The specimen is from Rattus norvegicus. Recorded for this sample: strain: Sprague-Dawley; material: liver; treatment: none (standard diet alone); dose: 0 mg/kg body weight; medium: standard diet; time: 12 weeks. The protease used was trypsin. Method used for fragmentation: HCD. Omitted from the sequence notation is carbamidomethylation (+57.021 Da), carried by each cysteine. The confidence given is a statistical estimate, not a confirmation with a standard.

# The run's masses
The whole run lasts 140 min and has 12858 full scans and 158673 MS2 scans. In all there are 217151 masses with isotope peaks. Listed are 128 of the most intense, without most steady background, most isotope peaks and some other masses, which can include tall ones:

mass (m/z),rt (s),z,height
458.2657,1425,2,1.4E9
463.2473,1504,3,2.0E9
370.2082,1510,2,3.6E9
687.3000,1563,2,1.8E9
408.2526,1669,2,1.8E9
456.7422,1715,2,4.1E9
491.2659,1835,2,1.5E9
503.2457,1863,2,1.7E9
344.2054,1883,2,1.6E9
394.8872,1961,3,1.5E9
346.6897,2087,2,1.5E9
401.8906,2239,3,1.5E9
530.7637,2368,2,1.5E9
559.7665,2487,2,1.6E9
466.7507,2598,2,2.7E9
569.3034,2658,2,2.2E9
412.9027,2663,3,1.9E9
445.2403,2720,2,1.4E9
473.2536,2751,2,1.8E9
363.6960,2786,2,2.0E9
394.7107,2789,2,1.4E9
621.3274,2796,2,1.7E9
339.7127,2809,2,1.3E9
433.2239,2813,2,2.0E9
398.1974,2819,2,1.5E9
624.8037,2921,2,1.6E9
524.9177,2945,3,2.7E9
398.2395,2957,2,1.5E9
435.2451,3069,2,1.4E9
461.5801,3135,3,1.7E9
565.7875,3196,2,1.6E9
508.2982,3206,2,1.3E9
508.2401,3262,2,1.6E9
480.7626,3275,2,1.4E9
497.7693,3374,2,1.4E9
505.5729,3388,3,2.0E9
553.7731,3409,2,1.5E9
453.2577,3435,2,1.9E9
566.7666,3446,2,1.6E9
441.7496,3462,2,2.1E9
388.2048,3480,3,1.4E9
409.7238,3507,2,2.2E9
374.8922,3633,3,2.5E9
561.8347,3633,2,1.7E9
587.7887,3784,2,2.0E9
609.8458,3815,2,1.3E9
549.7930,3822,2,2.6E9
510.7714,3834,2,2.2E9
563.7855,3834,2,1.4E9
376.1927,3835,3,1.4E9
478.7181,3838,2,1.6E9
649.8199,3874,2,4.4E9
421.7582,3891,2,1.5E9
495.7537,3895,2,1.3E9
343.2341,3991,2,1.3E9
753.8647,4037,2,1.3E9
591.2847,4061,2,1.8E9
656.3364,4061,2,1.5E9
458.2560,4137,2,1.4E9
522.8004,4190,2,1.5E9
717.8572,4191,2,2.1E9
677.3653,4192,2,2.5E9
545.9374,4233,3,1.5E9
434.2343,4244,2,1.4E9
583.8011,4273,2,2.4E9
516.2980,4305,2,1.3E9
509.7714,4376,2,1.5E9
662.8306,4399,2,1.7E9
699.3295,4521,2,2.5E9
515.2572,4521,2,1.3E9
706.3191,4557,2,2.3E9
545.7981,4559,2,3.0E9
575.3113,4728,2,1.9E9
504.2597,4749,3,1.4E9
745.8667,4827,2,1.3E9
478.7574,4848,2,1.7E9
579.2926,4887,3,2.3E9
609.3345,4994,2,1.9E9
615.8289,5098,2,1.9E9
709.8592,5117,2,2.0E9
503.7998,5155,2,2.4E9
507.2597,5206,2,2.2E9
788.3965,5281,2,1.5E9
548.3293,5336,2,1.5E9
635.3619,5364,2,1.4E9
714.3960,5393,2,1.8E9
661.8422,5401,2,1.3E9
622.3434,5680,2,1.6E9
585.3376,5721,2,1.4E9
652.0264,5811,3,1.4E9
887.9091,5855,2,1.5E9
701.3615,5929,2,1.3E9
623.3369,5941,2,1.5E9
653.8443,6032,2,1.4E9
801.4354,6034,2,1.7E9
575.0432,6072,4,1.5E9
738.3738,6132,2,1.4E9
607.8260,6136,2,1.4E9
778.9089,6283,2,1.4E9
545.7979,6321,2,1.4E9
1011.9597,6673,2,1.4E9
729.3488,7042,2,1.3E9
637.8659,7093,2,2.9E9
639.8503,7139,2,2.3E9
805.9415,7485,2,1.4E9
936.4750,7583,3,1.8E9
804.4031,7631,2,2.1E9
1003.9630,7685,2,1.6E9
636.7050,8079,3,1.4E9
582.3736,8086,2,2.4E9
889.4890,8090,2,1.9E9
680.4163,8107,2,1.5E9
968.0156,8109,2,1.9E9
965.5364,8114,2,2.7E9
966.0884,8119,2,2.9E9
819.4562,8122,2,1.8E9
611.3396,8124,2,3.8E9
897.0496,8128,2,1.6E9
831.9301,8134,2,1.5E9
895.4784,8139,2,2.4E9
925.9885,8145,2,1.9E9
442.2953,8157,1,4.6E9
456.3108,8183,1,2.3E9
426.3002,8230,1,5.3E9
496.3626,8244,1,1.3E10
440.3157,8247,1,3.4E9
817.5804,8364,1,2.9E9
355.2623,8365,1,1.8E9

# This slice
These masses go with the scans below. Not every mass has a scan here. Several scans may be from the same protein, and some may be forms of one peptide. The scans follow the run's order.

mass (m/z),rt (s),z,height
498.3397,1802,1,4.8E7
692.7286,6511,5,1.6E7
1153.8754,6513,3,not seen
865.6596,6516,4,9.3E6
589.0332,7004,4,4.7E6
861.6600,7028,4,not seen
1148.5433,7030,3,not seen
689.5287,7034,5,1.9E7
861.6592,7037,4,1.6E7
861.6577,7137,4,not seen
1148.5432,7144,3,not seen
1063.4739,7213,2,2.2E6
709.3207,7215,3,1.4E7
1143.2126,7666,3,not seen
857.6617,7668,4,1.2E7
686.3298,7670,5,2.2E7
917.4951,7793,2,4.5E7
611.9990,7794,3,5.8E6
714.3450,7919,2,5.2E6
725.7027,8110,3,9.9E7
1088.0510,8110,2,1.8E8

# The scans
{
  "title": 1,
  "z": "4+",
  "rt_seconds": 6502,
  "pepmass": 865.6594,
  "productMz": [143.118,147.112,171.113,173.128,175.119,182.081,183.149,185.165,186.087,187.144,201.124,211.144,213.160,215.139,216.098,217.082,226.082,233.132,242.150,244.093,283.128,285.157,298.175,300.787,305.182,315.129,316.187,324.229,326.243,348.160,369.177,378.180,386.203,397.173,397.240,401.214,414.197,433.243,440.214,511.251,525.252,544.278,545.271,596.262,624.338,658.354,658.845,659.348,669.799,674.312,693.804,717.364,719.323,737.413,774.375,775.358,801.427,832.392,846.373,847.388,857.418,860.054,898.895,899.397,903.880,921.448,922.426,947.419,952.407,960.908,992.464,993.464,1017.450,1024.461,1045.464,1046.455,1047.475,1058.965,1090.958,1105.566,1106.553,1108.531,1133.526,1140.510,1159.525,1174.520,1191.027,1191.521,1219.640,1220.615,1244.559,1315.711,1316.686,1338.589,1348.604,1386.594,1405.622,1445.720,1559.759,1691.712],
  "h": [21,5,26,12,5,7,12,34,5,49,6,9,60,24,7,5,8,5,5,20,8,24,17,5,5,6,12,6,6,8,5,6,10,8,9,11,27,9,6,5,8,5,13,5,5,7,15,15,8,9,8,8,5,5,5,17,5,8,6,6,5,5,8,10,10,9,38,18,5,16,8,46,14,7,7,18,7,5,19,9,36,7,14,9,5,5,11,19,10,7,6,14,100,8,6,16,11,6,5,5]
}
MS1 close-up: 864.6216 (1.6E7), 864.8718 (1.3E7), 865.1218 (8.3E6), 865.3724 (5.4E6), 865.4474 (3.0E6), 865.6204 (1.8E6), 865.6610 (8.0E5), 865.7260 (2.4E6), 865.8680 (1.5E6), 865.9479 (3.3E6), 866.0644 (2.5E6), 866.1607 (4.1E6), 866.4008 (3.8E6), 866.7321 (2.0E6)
Explained peaks: 147.112 = y1 +K | 305.182 = y3 +GT | 433.243 = y4 +Q | 717.364 = y6 +FH | 832.392 = y7 +D | 947.419 = y8 +D | 1133.526 = y10 +SV | 1348.604 = y12 +SQ | 1405.622 = y13 +G | 898.895 = y16++ +PFM[+15.9949] | 1045.464 = y28+++ | 213.160 = b2 +LV | 326.243 = b3 +L | 1244.559 = y11-NH3 | 185.165 = a2 | 899.397 = y16++ isotope
Sequence: LVLPGGIDTHTHM[+15.9949]QFPFM[+15.9949]GSQSVDDFHQGTK
Posterior probability: 90%
Runners-up: none

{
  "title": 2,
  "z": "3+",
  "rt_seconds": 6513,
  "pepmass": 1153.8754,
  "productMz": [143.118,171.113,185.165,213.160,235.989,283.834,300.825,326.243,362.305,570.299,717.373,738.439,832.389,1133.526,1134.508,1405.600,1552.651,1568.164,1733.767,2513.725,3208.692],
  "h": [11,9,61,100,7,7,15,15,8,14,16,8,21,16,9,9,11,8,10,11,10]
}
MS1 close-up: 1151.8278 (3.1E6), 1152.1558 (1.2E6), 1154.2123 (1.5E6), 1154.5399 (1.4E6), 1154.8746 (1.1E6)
The same neutral mass as scan 1, at another charge and at about the same time. Recurring here: scan 1's b2, b3, y6, y7 and y10.
Explained peaks: 570.299 = y5 | 717.373 = y6 +F | 832.389 = y7 +D | 1133.526 = y10 +SVD | 1552.651 = y14 | 1405.600 = y24++ | 213.160 = b2 +LV | 326.243 = b3 +L | 185.165 = a2 | 143.118 = internal GI-CO | 171.113 = internal GI
Sequence: LVLPGGIDTHTHM[+15.9949]QFPFM[+15.9949]GSQSVDDFHQGTK
Posterior probability: 90%
Runners-up: none

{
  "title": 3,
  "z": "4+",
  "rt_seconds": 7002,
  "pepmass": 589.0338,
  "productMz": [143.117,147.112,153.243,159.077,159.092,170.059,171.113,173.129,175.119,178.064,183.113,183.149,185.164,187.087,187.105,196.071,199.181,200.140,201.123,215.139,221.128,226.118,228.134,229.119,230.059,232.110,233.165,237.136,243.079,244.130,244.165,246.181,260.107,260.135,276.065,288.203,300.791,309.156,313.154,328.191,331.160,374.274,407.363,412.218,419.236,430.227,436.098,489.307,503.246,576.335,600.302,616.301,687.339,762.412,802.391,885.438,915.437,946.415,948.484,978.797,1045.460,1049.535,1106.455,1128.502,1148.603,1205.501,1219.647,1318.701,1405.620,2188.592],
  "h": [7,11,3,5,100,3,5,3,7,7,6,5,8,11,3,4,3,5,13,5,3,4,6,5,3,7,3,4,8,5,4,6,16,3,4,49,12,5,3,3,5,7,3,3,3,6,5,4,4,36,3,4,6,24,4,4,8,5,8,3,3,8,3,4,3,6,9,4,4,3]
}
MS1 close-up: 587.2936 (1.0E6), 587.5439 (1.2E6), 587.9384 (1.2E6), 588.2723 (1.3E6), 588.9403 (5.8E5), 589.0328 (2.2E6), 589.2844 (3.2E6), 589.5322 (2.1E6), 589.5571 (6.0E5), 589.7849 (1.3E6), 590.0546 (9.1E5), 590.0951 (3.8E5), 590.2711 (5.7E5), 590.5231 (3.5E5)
Explained peaks: 147.112 = y1 +K | 246.181 = y2 +V | 374.274 = y3 +K | 489.307 = y4 +D | 576.335 = y5 +S | 762.412 = y6 +W | 948.484 = y7 +W | 1049.535 = y8 +T | 1148.603 = y9 +V | 1219.647 = y10 +A | 1318.701 = y11 +V | 260.107 = b2 +VC | 1205.501 = b10 | 1405.620 = b12 +VT | 1045.460 = b17-H2O++ | 232.110 = a2 | 143.117 = internal VA-CO | 171.113 = internal VA | 173.129 = internal SL-CO | 183.113 = internal SL-H2O | 201.123 = internal SL | 237.136 = internal HV | 244.130 = internal DK | 276.065 = internal CD | 331.160 = internal SDK | 430.227 = internal SDKV | 436.098 = internal CCD | 159.092 = immonium W
Sequence: VCCDYSLHVAVTWWSDKVK
Posterior probability: 99%
Runners-up: none

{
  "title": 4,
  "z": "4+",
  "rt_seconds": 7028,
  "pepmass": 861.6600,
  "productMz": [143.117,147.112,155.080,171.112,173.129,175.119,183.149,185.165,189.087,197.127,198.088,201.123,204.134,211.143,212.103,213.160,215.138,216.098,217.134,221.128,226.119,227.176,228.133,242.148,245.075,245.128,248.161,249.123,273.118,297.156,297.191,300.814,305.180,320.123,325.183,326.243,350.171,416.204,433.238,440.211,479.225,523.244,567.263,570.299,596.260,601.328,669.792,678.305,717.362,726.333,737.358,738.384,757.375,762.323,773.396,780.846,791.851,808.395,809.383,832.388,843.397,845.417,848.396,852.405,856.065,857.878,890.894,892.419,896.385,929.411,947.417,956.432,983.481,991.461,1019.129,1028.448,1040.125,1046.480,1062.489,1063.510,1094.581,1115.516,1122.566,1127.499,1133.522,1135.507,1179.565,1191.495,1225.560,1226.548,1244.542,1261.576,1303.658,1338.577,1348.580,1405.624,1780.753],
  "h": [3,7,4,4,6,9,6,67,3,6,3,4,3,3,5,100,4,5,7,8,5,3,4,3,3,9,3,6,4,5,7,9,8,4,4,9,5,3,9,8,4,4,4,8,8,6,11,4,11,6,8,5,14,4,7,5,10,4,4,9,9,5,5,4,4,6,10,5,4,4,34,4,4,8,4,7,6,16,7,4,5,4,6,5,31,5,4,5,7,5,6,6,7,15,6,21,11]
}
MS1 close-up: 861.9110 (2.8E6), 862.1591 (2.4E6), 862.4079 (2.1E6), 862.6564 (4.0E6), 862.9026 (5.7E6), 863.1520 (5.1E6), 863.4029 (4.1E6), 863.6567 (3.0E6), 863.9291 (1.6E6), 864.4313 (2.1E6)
Against scan 2, the neutral mass is about 15.99 Da lighter. The peaks in common include that scan's b2, b3, y5, y6, y7 and y10.
Explained peaks: 147.112 = y1 +K | 248.161 = y2 +T | 305.180 = y3 +G | 433.238 = y4 +Q | 570.299 = y5 +H | 717.362 = y6 +F | 832.388 = y7 +D | 947.417 = y8 +D | 1046.480 = y9 +V | 1133.522 = y10 +S | 567.263 = y10++ | 1261.576 = y11 +Q | 1405.624 = y13 +GS | 890.894 = y16++ +PFM | 1028.448 = y18++ +QF | 1040.125 = y28+++ | 213.160 = b2 +LV | 326.243 = b3 +L | 416.204 = y4-NH3 | 929.411 = y8-H2O | 1115.516 = y10-H2O | 1244.542 = y11-NH3 | 185.165 = a2 | 143.117 = internal GI-CO | 155.080 = internal PG | 171.112 = internal GI | 183.149 = internal LP-CO | 198.088 = internal SQ-H2O | 211.143 = internal LP | 212.103 = internal PGG | 216.098 = internal SQ | 217.134 = internal FP-CO | 228.133 = internal GGI | 245.128 = internal FP | 273.118 = internal GSQ | 325.183 = internal LPGG | 440.211 = internal PGGID
Sequence: LVLPGGIDTHTHM[+15.9949]QFPFMGSQSVDDFHQGTK
Posterior probability: 95%
Runners-up: none

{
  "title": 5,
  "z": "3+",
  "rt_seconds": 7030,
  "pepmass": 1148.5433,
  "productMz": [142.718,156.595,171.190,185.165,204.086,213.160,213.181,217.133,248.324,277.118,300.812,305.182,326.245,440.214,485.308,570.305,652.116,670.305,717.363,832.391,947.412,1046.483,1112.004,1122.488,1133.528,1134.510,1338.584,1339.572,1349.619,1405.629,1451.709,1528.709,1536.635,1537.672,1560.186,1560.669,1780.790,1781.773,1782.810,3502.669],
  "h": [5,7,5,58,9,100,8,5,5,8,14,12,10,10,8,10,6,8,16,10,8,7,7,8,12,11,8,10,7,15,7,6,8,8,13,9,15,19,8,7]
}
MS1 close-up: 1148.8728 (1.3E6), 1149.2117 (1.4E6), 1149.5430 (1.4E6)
Same neutral mass as scan 4, in a different charge state and at about the same time. Shared peaks include that scan's y3, y5, y6, y7, y8, y9, y10 and y13.
Explained peaks: 305.182 = y3 +GTK | 570.305 = y5 +HQ | 717.363 = y6 +F | 832.391 = y7 +D | 947.412 = y8 +D | 1046.483 = y9 +V | 1133.528 = y10 +S | 1405.629 = y13 +GSQ | 1780.790 = y16 +PFM | 213.160 = b2 +LV | 326.245 = b3 +L | 185.165 = a2 | 440.214 = internal PGGID
Sequence: LVLPGGIDTHTHM[+15.9949]QFPFMGSQSVDDFHQGTK
Posterior probability: 90%
Runners-up: none

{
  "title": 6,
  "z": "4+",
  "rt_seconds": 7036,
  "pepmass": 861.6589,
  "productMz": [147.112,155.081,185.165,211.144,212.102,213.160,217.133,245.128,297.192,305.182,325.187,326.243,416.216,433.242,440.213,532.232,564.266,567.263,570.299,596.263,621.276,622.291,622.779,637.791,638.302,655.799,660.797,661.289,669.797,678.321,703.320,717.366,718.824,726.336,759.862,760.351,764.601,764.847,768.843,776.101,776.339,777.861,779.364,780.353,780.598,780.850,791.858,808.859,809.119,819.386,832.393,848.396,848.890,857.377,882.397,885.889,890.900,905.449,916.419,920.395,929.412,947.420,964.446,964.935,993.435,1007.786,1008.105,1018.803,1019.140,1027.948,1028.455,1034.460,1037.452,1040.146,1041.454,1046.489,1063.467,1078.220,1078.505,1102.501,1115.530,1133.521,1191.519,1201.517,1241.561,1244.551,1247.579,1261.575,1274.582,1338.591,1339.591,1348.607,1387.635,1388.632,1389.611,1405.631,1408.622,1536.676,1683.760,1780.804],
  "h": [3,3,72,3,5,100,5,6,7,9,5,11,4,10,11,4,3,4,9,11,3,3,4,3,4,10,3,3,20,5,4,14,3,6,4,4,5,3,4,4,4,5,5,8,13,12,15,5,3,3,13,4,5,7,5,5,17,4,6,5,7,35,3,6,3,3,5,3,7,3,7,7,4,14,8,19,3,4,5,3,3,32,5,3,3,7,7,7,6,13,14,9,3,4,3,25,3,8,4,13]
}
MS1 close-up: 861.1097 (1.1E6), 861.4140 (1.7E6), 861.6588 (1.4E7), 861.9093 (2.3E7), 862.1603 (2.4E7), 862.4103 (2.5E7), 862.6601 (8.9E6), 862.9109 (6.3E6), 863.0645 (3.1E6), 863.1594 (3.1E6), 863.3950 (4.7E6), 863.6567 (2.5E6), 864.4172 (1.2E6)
The same neutral mass as scan 5, in a different charge state and at about the same time. Shared peaks include that scan's y5, y6, y7, y8, y9, y10, y13 and y16.
Explained peaks: 147.112 = y1 +K | 305.182 = y3 +GT | 433.242 = y4 +Q | 570.299 = y5 +H | 717.366 = y6 +F | 832.393 = y7 +D | 947.420 = y8 +D | 1046.489 = y9 +V | 1133.521 = y10 +S | 567.263 = y10++ | 1261.575 = y11 +Q | 1348.607 = y12 +S | 1405.631 = y13 +G | 703.320 = y13++ | 1536.676 = y14 +M | 768.843 = y14++ | 1780.804 = y16 +PF | 890.900 = y16++ | 1028.455 = y18++ +QF | 1007.786 = y27+++ | 780.353 = y28++++ +P | 213.160 = b2 +LV | 326.243 = b3 +L | 416.216 = y4-NH3 | 929.412 = y8-H2O | 1244.551 = y11-NH3 | 622.291 = y11-H2O++ | 622.779 = y11-NH3++ | 185.165 = a2 | 155.081 = internal PG | 211.144 = internal LP | 212.102 = internal PGG | 217.133 = internal FP-CO | 245.128 = internal FP | 325.187 = internal LPGG | 440.213 = internal PGGID | 780.598 = y28++++ isotope | 780.850 = y28++++ 2nd isotope
Sequence: LVLPGGIDTHTHM[+15.9949]QFPFMGSQSVDDFHQGTK
Posterior probability: 98%
Runners-up: none

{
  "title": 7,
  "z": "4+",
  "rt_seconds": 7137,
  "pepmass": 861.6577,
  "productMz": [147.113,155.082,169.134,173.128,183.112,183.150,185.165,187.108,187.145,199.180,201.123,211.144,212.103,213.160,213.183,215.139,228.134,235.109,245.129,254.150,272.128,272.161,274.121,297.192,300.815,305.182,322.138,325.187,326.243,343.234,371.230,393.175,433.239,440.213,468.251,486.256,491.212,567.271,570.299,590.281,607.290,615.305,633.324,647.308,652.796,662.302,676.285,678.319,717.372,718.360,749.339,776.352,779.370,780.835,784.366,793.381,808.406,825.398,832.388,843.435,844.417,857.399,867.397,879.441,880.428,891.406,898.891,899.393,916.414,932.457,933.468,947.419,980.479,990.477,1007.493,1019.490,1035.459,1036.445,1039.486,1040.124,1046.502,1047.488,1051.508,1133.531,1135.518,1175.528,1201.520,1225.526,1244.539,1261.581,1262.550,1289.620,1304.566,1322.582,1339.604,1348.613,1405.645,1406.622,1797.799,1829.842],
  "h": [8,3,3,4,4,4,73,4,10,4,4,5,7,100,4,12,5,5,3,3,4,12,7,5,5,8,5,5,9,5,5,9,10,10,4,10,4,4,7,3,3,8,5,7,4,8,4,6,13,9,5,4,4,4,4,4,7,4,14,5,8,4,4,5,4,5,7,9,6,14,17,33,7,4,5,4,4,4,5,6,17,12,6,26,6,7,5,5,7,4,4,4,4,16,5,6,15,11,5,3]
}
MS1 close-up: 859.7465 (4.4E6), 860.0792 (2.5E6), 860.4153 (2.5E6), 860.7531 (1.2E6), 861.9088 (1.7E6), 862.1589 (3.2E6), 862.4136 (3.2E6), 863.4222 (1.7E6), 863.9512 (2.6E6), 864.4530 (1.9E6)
The same precursor as scan 6, but 2 min later. A modification may sit on another residue here, which would move the fragments between the two sites. The peaks in common include that scan's y7, y8, y9, y10, y10++, y11, y12 and y13.
Explained peaks: 147.113 = y1 +K | 305.182 = y3 +GT | 433.239 = y4 +Q | 570.299 = y5 +H | 717.372 = y6 +F | 832.388 = y7 +D | 947.419 = y8 +D | 1046.502 = y9 +V | 1133.531 = y10 +S | 567.271 = y10++ | 1261.581 = y11 +Q | 1348.613 = y12 +S | 1405.645 = y13 +G | 898.891 = y16++ +PFM[+15.9949] | 1036.445 = y18++ +QF | 1040.124 = y28+++ | 213.160 = b2 +LV | 326.243 = b3 +L | 1244.539 = y11-NH3 | 1039.486 = b19-H2O++ | 185.165 = a2 | 857.399 = precursor-NH3++++ | 155.082 = internal PG | 183.150 = internal LP-CO | 187.108 = internal SV | 211.144 = internal LP | 212.103 = internal PGG | 228.134 = internal GGI | 245.129 = internal FP | 325.187 = internal LPGG | 440.213 = internal PGGID | 899.393 = y16++ isotope
Sequence: LVLPGGIDTHTHMQFPFM[+15.9949]GSQSVDDFHQGTK
Posterior probability: 85%
Runners-up: LVLPGGIDTHTHM[+15.9949]QFPFMGSQSVDDFHQGTK (15%)
Same sequence; the site is what is uncertain.

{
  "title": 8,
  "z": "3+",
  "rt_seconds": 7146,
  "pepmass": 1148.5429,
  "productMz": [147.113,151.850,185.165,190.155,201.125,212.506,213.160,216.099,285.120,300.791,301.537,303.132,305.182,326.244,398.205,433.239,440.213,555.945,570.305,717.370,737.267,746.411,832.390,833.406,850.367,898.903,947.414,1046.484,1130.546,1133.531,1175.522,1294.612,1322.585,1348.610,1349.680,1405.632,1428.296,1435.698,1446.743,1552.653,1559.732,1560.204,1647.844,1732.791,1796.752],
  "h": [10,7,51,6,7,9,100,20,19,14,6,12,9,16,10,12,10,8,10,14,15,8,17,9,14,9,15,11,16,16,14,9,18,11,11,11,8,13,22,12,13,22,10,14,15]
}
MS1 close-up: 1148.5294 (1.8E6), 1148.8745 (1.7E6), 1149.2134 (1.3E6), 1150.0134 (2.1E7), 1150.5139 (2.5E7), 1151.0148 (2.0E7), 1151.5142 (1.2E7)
The same neutral mass as scan 6, at another charge, but 2 min later. A modification may sit on another residue here, which would move the fragments between the two sites. Shared peaks include scan 6's y5, y6, y7, y8, y9, y10, y12 and y13.
Explained peaks: 147.113 = y1 +K | 305.182 = y3 +GT | 433.239 = y4 +Q | 570.305 = y5 +H | 717.370 = y6 +F | 832.390 = y7 +D | 947.414 = y8 +D | 1046.484 = y9 +V | 1133.531 = y10 +S | 1348.610 = y12 +SQ | 1405.632 = y13 +G | 1552.653 = y14 +M[+15.9949] | 850.367 = y15++ +F | 898.903 = y16++ +P | 213.160 = b2 +LV | 326.244 = b3 +L | 1647.844 = b15 | 1732.791 = y16-CH4SO | 185.165 = a2 | 216.099 = internal SQ | 285.120 = internal SQS-H2O | 303.132 = internal SQS | 440.213 = internal PGGID
Sequence: LVLPGGIDTHTHMQFPFM[+15.9949]GSQSVDDFHQGTK
Posterior probability: 98%
Runners-up: none

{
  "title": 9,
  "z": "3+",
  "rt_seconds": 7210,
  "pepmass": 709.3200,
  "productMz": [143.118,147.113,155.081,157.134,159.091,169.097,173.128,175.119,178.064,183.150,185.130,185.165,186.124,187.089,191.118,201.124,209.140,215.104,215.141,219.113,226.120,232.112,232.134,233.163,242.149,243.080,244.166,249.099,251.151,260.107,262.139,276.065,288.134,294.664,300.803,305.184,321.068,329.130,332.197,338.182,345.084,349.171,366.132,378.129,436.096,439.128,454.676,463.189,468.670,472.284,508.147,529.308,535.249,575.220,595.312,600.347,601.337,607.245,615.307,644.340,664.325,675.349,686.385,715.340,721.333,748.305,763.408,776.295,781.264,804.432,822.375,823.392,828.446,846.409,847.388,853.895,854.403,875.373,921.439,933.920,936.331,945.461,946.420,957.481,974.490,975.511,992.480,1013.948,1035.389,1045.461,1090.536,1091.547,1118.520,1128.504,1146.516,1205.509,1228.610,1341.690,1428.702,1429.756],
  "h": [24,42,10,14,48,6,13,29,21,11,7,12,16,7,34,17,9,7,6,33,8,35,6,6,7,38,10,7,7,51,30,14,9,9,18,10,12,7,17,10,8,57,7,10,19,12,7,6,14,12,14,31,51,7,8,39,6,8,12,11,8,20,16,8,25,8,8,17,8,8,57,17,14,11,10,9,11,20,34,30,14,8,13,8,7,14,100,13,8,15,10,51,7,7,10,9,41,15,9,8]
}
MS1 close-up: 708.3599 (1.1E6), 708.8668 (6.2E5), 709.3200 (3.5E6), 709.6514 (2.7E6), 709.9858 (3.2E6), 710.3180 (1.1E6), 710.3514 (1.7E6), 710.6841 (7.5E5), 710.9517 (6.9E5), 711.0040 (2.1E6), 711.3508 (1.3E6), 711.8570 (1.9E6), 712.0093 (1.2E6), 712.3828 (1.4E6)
Against scan 3, the neutral mass is about 227.17 Da lighter. Recurring here: that scan's b2, b10 and y1. Moved by the same mass: scan 3's y4 to 262.139 (y2 here), y5 to 349.171 (y3 here), y6 to 535.249 (y4 here), y7 to 721.333 (y5 here), y8 to 822.375 (y6 here).
Explained peaks: 147.113 = y1 +K | 262.139 = y2 +D | 349.171 = y3 +S | 535.249 = y4 +W | 721.333 = y5 +W | 822.375 = y6 +T | 921.439 = y7 +V | 992.480 = y8 +A | 1091.547 = y9 +V | 1228.610 = y10 +H | 1341.690 = y11 +L | 1428.702 = y12 +S | 933.920 = y15++ +CDY | 1013.948 = y16++ +C | 260.107 = b2 +VC | 1035.389 = b8 | 1205.509 = b10 +VA | 974.490 = y8-H2O | 232.112 = a2 | 173.128 = internal SL-CO | 201.124 = internal SL | 251.151 = internal LH | 276.065 = internal CD | 288.134 = internal TW | 321.068 = internal CC | 338.182 = internal SLH | 436.096 = internal CCD | 439.128 = internal CDY | 575.220 = internal WWSD | 159.091 = immonium W
Sequence: VCCDYSLHVAVTWWSDK
Posterior probability: 99%
Runners-up: none

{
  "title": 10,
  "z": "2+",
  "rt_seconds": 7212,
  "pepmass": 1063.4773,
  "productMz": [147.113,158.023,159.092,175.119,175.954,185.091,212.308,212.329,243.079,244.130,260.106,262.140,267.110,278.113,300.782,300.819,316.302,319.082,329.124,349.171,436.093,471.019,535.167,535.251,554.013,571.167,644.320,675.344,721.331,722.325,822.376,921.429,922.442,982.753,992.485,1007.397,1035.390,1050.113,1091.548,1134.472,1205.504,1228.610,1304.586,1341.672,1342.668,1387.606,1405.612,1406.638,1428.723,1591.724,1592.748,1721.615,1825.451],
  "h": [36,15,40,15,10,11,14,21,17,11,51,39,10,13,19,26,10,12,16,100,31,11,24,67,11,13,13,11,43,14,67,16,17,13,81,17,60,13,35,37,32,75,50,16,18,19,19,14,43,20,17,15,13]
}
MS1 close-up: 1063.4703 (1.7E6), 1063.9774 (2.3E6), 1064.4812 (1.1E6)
Same neutral mass as scan 9, at another charge and at about the same time. The peaks in common include that scan's y3, y4, y5, y6, y8, y9, y10 and y12.
Explained peaks: 147.113 = y1 +K | 262.140 = y2 +D | 349.171 = y3 +S | 535.251 = y4 +W | 721.331 = y5 +W | 822.376 = y6 +T | 992.485 = y8 +AV | 1091.548 = y9 +V | 1228.610 = y10 +H | 1428.723 = y12 +SL | 260.106 = b2 +VC | 535.167 = b4 +CD | 1035.390 = b8 | 1134.472 = b9 +V | 1205.504 = b10 +A | 1304.586 = b11 +V | 1405.612 = b12 +T | 1591.724 = b13 +W | 244.130 = y2-H2O | 1387.606 = b12-H2O | 436.093 = internal CCD | 159.092 = immonium W
Sequence: VCCDYSLHVAVTWWSDK
Posterior probability: 99%
Runners-up: none

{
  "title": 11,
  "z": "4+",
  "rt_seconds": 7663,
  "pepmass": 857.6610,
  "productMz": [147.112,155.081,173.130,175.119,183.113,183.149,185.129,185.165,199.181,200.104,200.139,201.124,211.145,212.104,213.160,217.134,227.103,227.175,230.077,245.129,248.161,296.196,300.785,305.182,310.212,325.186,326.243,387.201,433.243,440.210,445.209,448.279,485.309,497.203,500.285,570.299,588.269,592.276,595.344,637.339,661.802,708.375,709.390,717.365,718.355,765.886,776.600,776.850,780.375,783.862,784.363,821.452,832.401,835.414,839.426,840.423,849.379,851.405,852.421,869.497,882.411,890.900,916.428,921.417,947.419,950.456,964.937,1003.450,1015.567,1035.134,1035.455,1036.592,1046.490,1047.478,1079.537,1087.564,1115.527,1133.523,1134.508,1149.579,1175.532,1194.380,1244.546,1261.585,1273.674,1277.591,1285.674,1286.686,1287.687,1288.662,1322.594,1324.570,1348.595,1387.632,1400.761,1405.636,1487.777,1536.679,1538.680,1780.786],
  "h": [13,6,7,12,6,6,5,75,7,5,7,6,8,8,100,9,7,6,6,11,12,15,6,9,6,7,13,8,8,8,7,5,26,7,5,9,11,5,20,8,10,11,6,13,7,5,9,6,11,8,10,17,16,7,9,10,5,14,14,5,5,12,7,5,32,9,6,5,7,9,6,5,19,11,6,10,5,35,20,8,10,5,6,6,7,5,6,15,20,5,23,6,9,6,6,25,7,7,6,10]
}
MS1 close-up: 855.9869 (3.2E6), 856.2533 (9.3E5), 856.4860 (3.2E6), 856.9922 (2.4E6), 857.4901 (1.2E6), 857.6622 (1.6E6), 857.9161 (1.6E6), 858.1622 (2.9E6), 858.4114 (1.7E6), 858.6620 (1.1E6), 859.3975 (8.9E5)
Against scan 7, this peptide measures about 15.99 Da lighter. Shared peaks include that scan's y6, y7, y8, y9, y10, y11, y12 and y13. Shifted by that mass, divided by the ion's charge: that scan's y16++ to 890.900.
Explained peaks: 147.112 = y1 +K | 248.161 = y2 +T | 305.182 = y3 +G | 433.243 = y4 +Q | 570.299 = y5 +H | 717.365 = y6 +F | 832.401 = y7 +D | 947.419 = y8 +D | 1046.490 = y9 +V | 1133.523 = y10 +S | 1261.585 = y11 +Q | 1348.595 = y12 +S | 1405.636 = y13 +G | 1536.679 = y14 +M | 1780.786 = y16 +PF | 890.900 = y16++ | 213.160 = b2 +LV | 326.243 = b3 +L | 1115.527 = y10-H2O | 1244.546 = y11-NH3 | 1387.632 = y13-H2O | 185.165 = a2 | 212.104 = internal PGG | 310.212 = internal VLP | 325.186 = internal LPGG
Sequence: LVLPGGIDTHTHMQFPFMGSQSVDDFHQGTK
Posterior probability: 99%
Runners-up: none

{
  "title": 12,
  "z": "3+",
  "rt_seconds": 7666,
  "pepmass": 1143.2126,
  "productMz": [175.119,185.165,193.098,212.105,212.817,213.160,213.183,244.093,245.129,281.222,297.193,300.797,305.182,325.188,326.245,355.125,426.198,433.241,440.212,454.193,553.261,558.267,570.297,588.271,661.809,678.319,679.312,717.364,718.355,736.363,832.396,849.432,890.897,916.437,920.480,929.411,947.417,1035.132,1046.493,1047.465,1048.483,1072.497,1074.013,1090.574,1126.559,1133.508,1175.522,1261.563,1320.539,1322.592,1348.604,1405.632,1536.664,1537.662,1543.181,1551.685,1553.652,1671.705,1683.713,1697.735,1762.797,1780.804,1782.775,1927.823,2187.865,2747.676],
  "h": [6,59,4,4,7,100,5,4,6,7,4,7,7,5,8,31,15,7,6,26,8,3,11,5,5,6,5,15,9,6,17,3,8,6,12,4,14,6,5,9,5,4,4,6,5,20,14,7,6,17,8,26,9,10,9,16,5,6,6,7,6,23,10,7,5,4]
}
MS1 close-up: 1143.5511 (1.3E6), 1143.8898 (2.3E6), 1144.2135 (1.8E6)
Same neutral mass as scan 11, in a different charge state and at about the same time. Shared peaks include that scan's y9, y10, y11, y12, y13, y14, y16 and y16++.
Explained peaks: 305.182 = y3 +GTK | 433.241 = y4 +Q | 570.297 = y5 +H | 717.364 = y6 +F | 832.396 = y7 +D | 947.417 = y8 +D | 1046.493 = y9 +V | 1133.508 = y10 +S | 1261.563 = y11 +Q | 1348.604 = y12 +S | 1405.632 = y13 +G | 1536.664 = y14 +M | 1683.713 = y15 +F | 1780.804 = y16 +P | 890.897 = y16++ | 1551.685 = y28++ | 1072.497 = y29+++ +L | 213.160 = b2 +LV | 326.245 = b3 +L | 929.411 = y8-H2O | 558.267 = y10-H2O++ | 1762.797 = y16-H2O | 1543.181 = y28-NH3++ | 185.165 = a2 | 245.129 = internal FP | 325.188 = internal LPGG | 440.212 = internal PGGID | 1537.662 = y14 isotope
Sequence: LVLPGGIDTHTHMQFPFMGSQSVDDFHQGTK
Posterior probability: 99%
Runners-up: none

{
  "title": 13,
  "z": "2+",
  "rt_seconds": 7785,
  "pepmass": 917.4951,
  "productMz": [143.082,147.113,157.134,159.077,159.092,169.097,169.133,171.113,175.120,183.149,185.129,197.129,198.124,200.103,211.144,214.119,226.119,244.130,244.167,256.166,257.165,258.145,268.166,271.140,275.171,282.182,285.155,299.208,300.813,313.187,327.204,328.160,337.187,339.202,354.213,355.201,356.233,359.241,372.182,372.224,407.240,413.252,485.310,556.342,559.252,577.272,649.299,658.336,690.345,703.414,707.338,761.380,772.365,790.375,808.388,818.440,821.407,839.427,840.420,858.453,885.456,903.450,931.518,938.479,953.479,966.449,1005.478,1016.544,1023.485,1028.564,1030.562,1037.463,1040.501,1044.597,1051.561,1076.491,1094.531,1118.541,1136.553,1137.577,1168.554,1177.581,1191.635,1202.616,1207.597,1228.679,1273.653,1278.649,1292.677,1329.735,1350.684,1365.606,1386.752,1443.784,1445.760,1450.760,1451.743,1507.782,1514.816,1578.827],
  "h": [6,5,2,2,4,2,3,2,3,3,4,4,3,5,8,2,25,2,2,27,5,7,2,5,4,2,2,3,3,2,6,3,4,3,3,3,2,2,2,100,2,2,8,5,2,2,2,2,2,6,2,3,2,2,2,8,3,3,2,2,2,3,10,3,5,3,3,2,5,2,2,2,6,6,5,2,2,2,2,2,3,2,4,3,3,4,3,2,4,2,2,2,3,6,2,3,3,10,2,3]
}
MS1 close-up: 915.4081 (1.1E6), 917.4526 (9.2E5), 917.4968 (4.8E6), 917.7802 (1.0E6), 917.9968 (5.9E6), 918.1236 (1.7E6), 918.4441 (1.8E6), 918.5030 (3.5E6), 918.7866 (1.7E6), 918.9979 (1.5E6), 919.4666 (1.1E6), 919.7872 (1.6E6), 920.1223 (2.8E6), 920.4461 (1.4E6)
Explained peaks: 147.113 = y1 +K | 275.171 = y2 +Q | 372.224 = y3 +P | 485.310 = y4 +I | 556.342 = y5 +A | 703.414 = y6 +F | 818.440 = y7 +D | 931.518 = y8 +I | 1191.635 = y10 +M[+15.9949]I | 1450.760 = y13 +GTT | 1507.782 = y14 +G | 1578.827 = y15 +A | 143.082 = b2 +AA | 256.166 = b3 +L | 327.204 = b4 +A | 790.375 = b9 | 1016.544 = b11 +II | 1278.649 = b13 +DF | 258.145 = y2-NH3 | 354.213 = y3-H2O | 355.201 = y3-NH3 | 1329.735 = y12-CH4SO | 1443.784 = y14-CH4SO | 1514.816 = y15-CH4SO | 772.365 = b9-H2O | 885.456 = b10-H2O | 299.208 = a4 | 157.134 = internal AL-CO | 159.077 = internal GT | 183.149 = internal IP-CO | 185.129 = internal AL | 198.124 = internal PQ-CO | 211.144 = internal IP | 226.119 = internal PQ | 282.182 = internal AIP | 313.187 = internal ALAG | 339.202 = internal IPQ
Sequence: AALAGGTTM[+15.9949]IIDFAIPQK
Posterior probability: 99%
Runners-up: none

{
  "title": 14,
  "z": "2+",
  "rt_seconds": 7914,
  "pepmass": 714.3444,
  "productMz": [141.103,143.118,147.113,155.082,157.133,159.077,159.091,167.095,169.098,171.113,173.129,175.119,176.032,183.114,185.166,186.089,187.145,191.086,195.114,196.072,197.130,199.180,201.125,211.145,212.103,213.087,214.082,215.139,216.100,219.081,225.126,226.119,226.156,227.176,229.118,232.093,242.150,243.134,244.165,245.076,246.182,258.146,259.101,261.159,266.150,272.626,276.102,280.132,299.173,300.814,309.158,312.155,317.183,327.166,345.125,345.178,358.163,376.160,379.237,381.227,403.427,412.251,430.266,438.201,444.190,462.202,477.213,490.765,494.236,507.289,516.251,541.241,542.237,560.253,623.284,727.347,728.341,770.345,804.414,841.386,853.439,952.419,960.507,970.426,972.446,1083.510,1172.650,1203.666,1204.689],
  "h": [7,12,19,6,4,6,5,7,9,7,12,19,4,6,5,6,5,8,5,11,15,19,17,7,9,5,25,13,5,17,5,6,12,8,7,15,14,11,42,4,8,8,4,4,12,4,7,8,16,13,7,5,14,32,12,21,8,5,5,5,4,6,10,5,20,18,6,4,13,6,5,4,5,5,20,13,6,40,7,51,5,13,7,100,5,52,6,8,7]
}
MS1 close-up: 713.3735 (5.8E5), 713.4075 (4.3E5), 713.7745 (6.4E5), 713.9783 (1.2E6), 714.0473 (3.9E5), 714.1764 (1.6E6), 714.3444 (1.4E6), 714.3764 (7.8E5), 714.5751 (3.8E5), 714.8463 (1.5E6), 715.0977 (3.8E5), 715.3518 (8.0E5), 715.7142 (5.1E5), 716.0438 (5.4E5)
Explained peaks: 175.119 = y1 +R | 494.236 = y3 +TW[+31.9898] | 623.284 = y4 +E | 770.345 = y5 +F | 841.386 = y6 +A | 970.426 = y7 +E | 1083.510 = y8 +I | 232.093 = b3 +GSS | 345.178 = b4 +L | 376.160 = y2-NH3 | 477.213 = y3-NH3 | 952.419 = y7-H2O | 214.082 = b3-H2O | 327.166 = b4-H2O | 317.183 = a4 | 159.091 = immonium W
Sequence: GSSLIEAFETW[+31.9898]R
Posterior probability: 90%
Runners-up: none

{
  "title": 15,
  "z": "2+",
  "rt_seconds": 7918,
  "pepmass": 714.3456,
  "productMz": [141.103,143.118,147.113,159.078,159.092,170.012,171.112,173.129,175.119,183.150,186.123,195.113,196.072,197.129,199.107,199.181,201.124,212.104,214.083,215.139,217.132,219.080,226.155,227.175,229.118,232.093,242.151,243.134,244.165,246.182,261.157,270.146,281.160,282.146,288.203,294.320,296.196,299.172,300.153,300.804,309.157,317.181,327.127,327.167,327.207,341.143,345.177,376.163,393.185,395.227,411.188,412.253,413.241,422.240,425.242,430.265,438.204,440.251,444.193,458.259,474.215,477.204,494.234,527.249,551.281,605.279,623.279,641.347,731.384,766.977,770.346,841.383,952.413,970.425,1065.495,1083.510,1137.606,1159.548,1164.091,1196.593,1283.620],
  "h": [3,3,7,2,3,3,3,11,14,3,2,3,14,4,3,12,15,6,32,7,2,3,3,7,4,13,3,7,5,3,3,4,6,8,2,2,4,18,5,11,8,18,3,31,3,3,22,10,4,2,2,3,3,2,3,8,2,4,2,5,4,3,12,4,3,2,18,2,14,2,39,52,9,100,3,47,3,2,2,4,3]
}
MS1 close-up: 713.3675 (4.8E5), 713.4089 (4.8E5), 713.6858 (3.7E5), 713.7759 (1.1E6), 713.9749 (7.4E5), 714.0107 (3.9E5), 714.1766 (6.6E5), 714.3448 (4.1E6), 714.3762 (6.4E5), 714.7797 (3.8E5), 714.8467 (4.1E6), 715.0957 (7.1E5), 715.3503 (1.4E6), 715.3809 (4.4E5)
Same precursor as scan 14 and at about the same time. The peaks in common include scan 14's b4, y1, y3, y4, y5, y6, y7 and y8.
Explained peaks: 175.119 = y1 +R | 393.185 = y2 +W[+31.9898] | 494.234 = y3 +T | 623.279 = y4 +E | 770.346 = y5 +F | 841.383 = y6 +A | 970.425 = y7 +E | 1083.510 = y8 +I | 1196.593 = y9 +L | 1283.620 = y10 +S | 232.093 = b3 +GSS | 345.177 = b4 +L | 458.259 = b5 +I | 376.163 = y2-NH3 | 477.204 = y3-NH3 | 952.413 = y7-H2O | 1065.495 = y8-H2O | 214.083 = b3-H2O | 327.167 = b4-H2O | 440.251 = b5-H2O | 317.181 = a4 | 430.265 = a5 | 173.129 = internal SL-CO | 199.181 = internal LI-CO | 201.124 = internal SL | 215.139 = internal IE-CO | 227.175 = internal LI | 243.134 = internal IE | 159.092 = immonium W
Sequence: GSSLIEAFETW[+31.9898]R
Posterior probability: 90%
Runners-up: none

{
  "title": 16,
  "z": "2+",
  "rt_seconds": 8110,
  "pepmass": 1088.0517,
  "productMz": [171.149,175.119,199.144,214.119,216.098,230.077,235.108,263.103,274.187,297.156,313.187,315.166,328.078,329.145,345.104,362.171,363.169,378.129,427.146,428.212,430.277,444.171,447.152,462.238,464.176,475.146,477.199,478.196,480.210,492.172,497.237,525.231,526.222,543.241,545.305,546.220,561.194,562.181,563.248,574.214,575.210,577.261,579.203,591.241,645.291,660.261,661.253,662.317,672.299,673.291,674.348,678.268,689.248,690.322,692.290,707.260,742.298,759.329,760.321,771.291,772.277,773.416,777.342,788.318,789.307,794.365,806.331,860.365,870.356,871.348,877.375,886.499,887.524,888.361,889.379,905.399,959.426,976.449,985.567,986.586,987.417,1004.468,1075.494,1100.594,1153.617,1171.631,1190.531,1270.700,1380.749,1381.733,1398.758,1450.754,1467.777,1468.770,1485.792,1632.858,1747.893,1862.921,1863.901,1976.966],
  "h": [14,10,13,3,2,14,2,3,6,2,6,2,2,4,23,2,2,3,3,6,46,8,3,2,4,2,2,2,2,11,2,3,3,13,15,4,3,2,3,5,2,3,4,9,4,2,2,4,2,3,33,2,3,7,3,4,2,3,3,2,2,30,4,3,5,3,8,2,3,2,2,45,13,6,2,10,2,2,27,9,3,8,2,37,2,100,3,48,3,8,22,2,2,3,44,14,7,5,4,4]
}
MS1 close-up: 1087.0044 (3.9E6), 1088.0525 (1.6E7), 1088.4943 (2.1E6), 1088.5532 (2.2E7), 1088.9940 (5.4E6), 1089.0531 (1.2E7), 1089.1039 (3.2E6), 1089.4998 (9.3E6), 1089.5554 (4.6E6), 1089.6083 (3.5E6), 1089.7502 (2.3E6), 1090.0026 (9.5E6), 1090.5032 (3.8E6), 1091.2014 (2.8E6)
Explained peaks: 175.119 = y1 +R | 274.187 = y2 +V | 430.277 = y4 +GV | 545.305 = y5 +D | 674.348 = y6 +E | 773.416 = y7 +V | 886.499 = y8 +L | 985.567 = y9 +V | 1100.594 = y10 +D | 1171.631 = y11 +A | 1270.700 = y12 +V | 1398.758 = y13 +Q | 1485.792 = y14 +S | 1632.858 = y15 +F | 1747.893 = y16 +D | 1862.921 = y17 +D | 1976.966 = y18 +N | 199.144 = b2 +VV | 313.187 = b3 +N | 428.212 = b4 +D | 543.241 = b5 +D | 777.342 = b7 +FS | 905.399 = b8 +Q | 1004.468 = b9 +V | 1190.531 = b11 +AD | 1153.617 = y11-H2O | 1380.749 = y13-H2O | 1381.733 = y13-NH3 | 1467.777 = y14-H2O | 1468.770 = y14-NH3 | 525.231 = b5-H2O | 672.299 = b6-H2O | 759.329 = b7-H2O | 760.321 = b7-NH3 | 171.149 = a2 | 214.119 = internal VN | 216.098 = internal SQ | 230.077 = internal ND | 235.108 = internal FS | 263.103 = internal DF | 297.156 = internal SQV-H2O | 315.166 = internal SQV | 329.145 = internal VND | 345.104 = internal NDD | 363.169 = internal FSQ | 378.129 = internal DDF | 444.171 = internal VNDD | 462.238 = internal FSQV | 478.196 = internal DFSQ | 492.172 = internal NDDF
Sequence: VVNDDFSQVADVLVEDGVVR
Posterior probability: 99%
Runners-up: none

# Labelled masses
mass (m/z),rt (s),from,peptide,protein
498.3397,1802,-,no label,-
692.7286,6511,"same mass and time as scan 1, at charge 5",LVLPGGIDTHTHM[+15.9949]QFPFM[+15.9949]GSQSVDDFHQGTK,Dpys
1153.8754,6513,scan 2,LVLPGGIDTHTHM[+15.9949]QFPFM[+15.9949]GSQSVDDFHQGTK,Dpys
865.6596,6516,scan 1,LVLPGGIDTHTHM[+15.9949]QFPFM[+15.9949]GSQSVDDFHQGTK,Dpys
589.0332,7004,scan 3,VCCDYSLHVAVTWWSDKVK,Dpys
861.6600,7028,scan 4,LVLPGGIDTHTHM[+15.9949]QFPFMGSQSVDDFHQGTK,Dpys
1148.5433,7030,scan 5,LVLPGGIDTHTHM[+15.9949]QFPFMGSQSVDDFHQGTK,Dpys
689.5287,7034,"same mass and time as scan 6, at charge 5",LVLPGGIDTHTHM[+15.9949]QFPFMGSQSVDDFHQGTK,Dpys
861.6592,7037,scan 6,LVLPGGIDTHTHM[+15.9949]QFPFMGSQSVDDFHQGTK,Dpys
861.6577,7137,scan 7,LVLPGGIDTHTHMQFPFM[+15.9949]GSQSVDDFHQGTK (site uncertain),Dpys
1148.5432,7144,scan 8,LVLPGGIDTHTHMQFPFM[+15.9949]GSQSVDDFHQGTK,Dpys
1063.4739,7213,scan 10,VCCDYSLHVAVTWWSDK,Dpys
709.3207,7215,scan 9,VCCDYSLHVAVTWWSDK,Dpys
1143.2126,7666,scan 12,LVLPGGIDTHTHMQFPFMGSQSVDDFHQGTK,Dpys
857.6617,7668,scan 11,LVLPGGIDTHTHMQFPFMGSQSVDDFHQGTK,Dpys
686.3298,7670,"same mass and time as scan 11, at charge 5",LVLPGGIDTHTHMQFPFMGSQSVDDFHQGTK,Dpys
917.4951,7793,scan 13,AALAGGTTM[+15.9949]IIDFAIPQK,Dpys
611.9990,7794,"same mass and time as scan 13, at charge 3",AALAGGTTM[+15.9949]IIDFAIPQK,Dpys
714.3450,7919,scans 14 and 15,GSSLIEAFETW[+31.9898]R,Dpys
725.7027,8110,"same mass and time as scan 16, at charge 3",VVNDDFSQVADVLVEDGVVR,Dpys
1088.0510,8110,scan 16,VVNDDFSQVADVLVEDGVVR,Dpys

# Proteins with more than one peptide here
- Scans 1, 2, 3, 4, 5, 6, 7, 8, 9, 10, 11, 12, 13, 14, 15 and 16: 6 peptides of Dihydropyrimidinase (Dpys, Q63150). These scans cover residues 14-33, 58-118 and 125-143 of its 519 residues.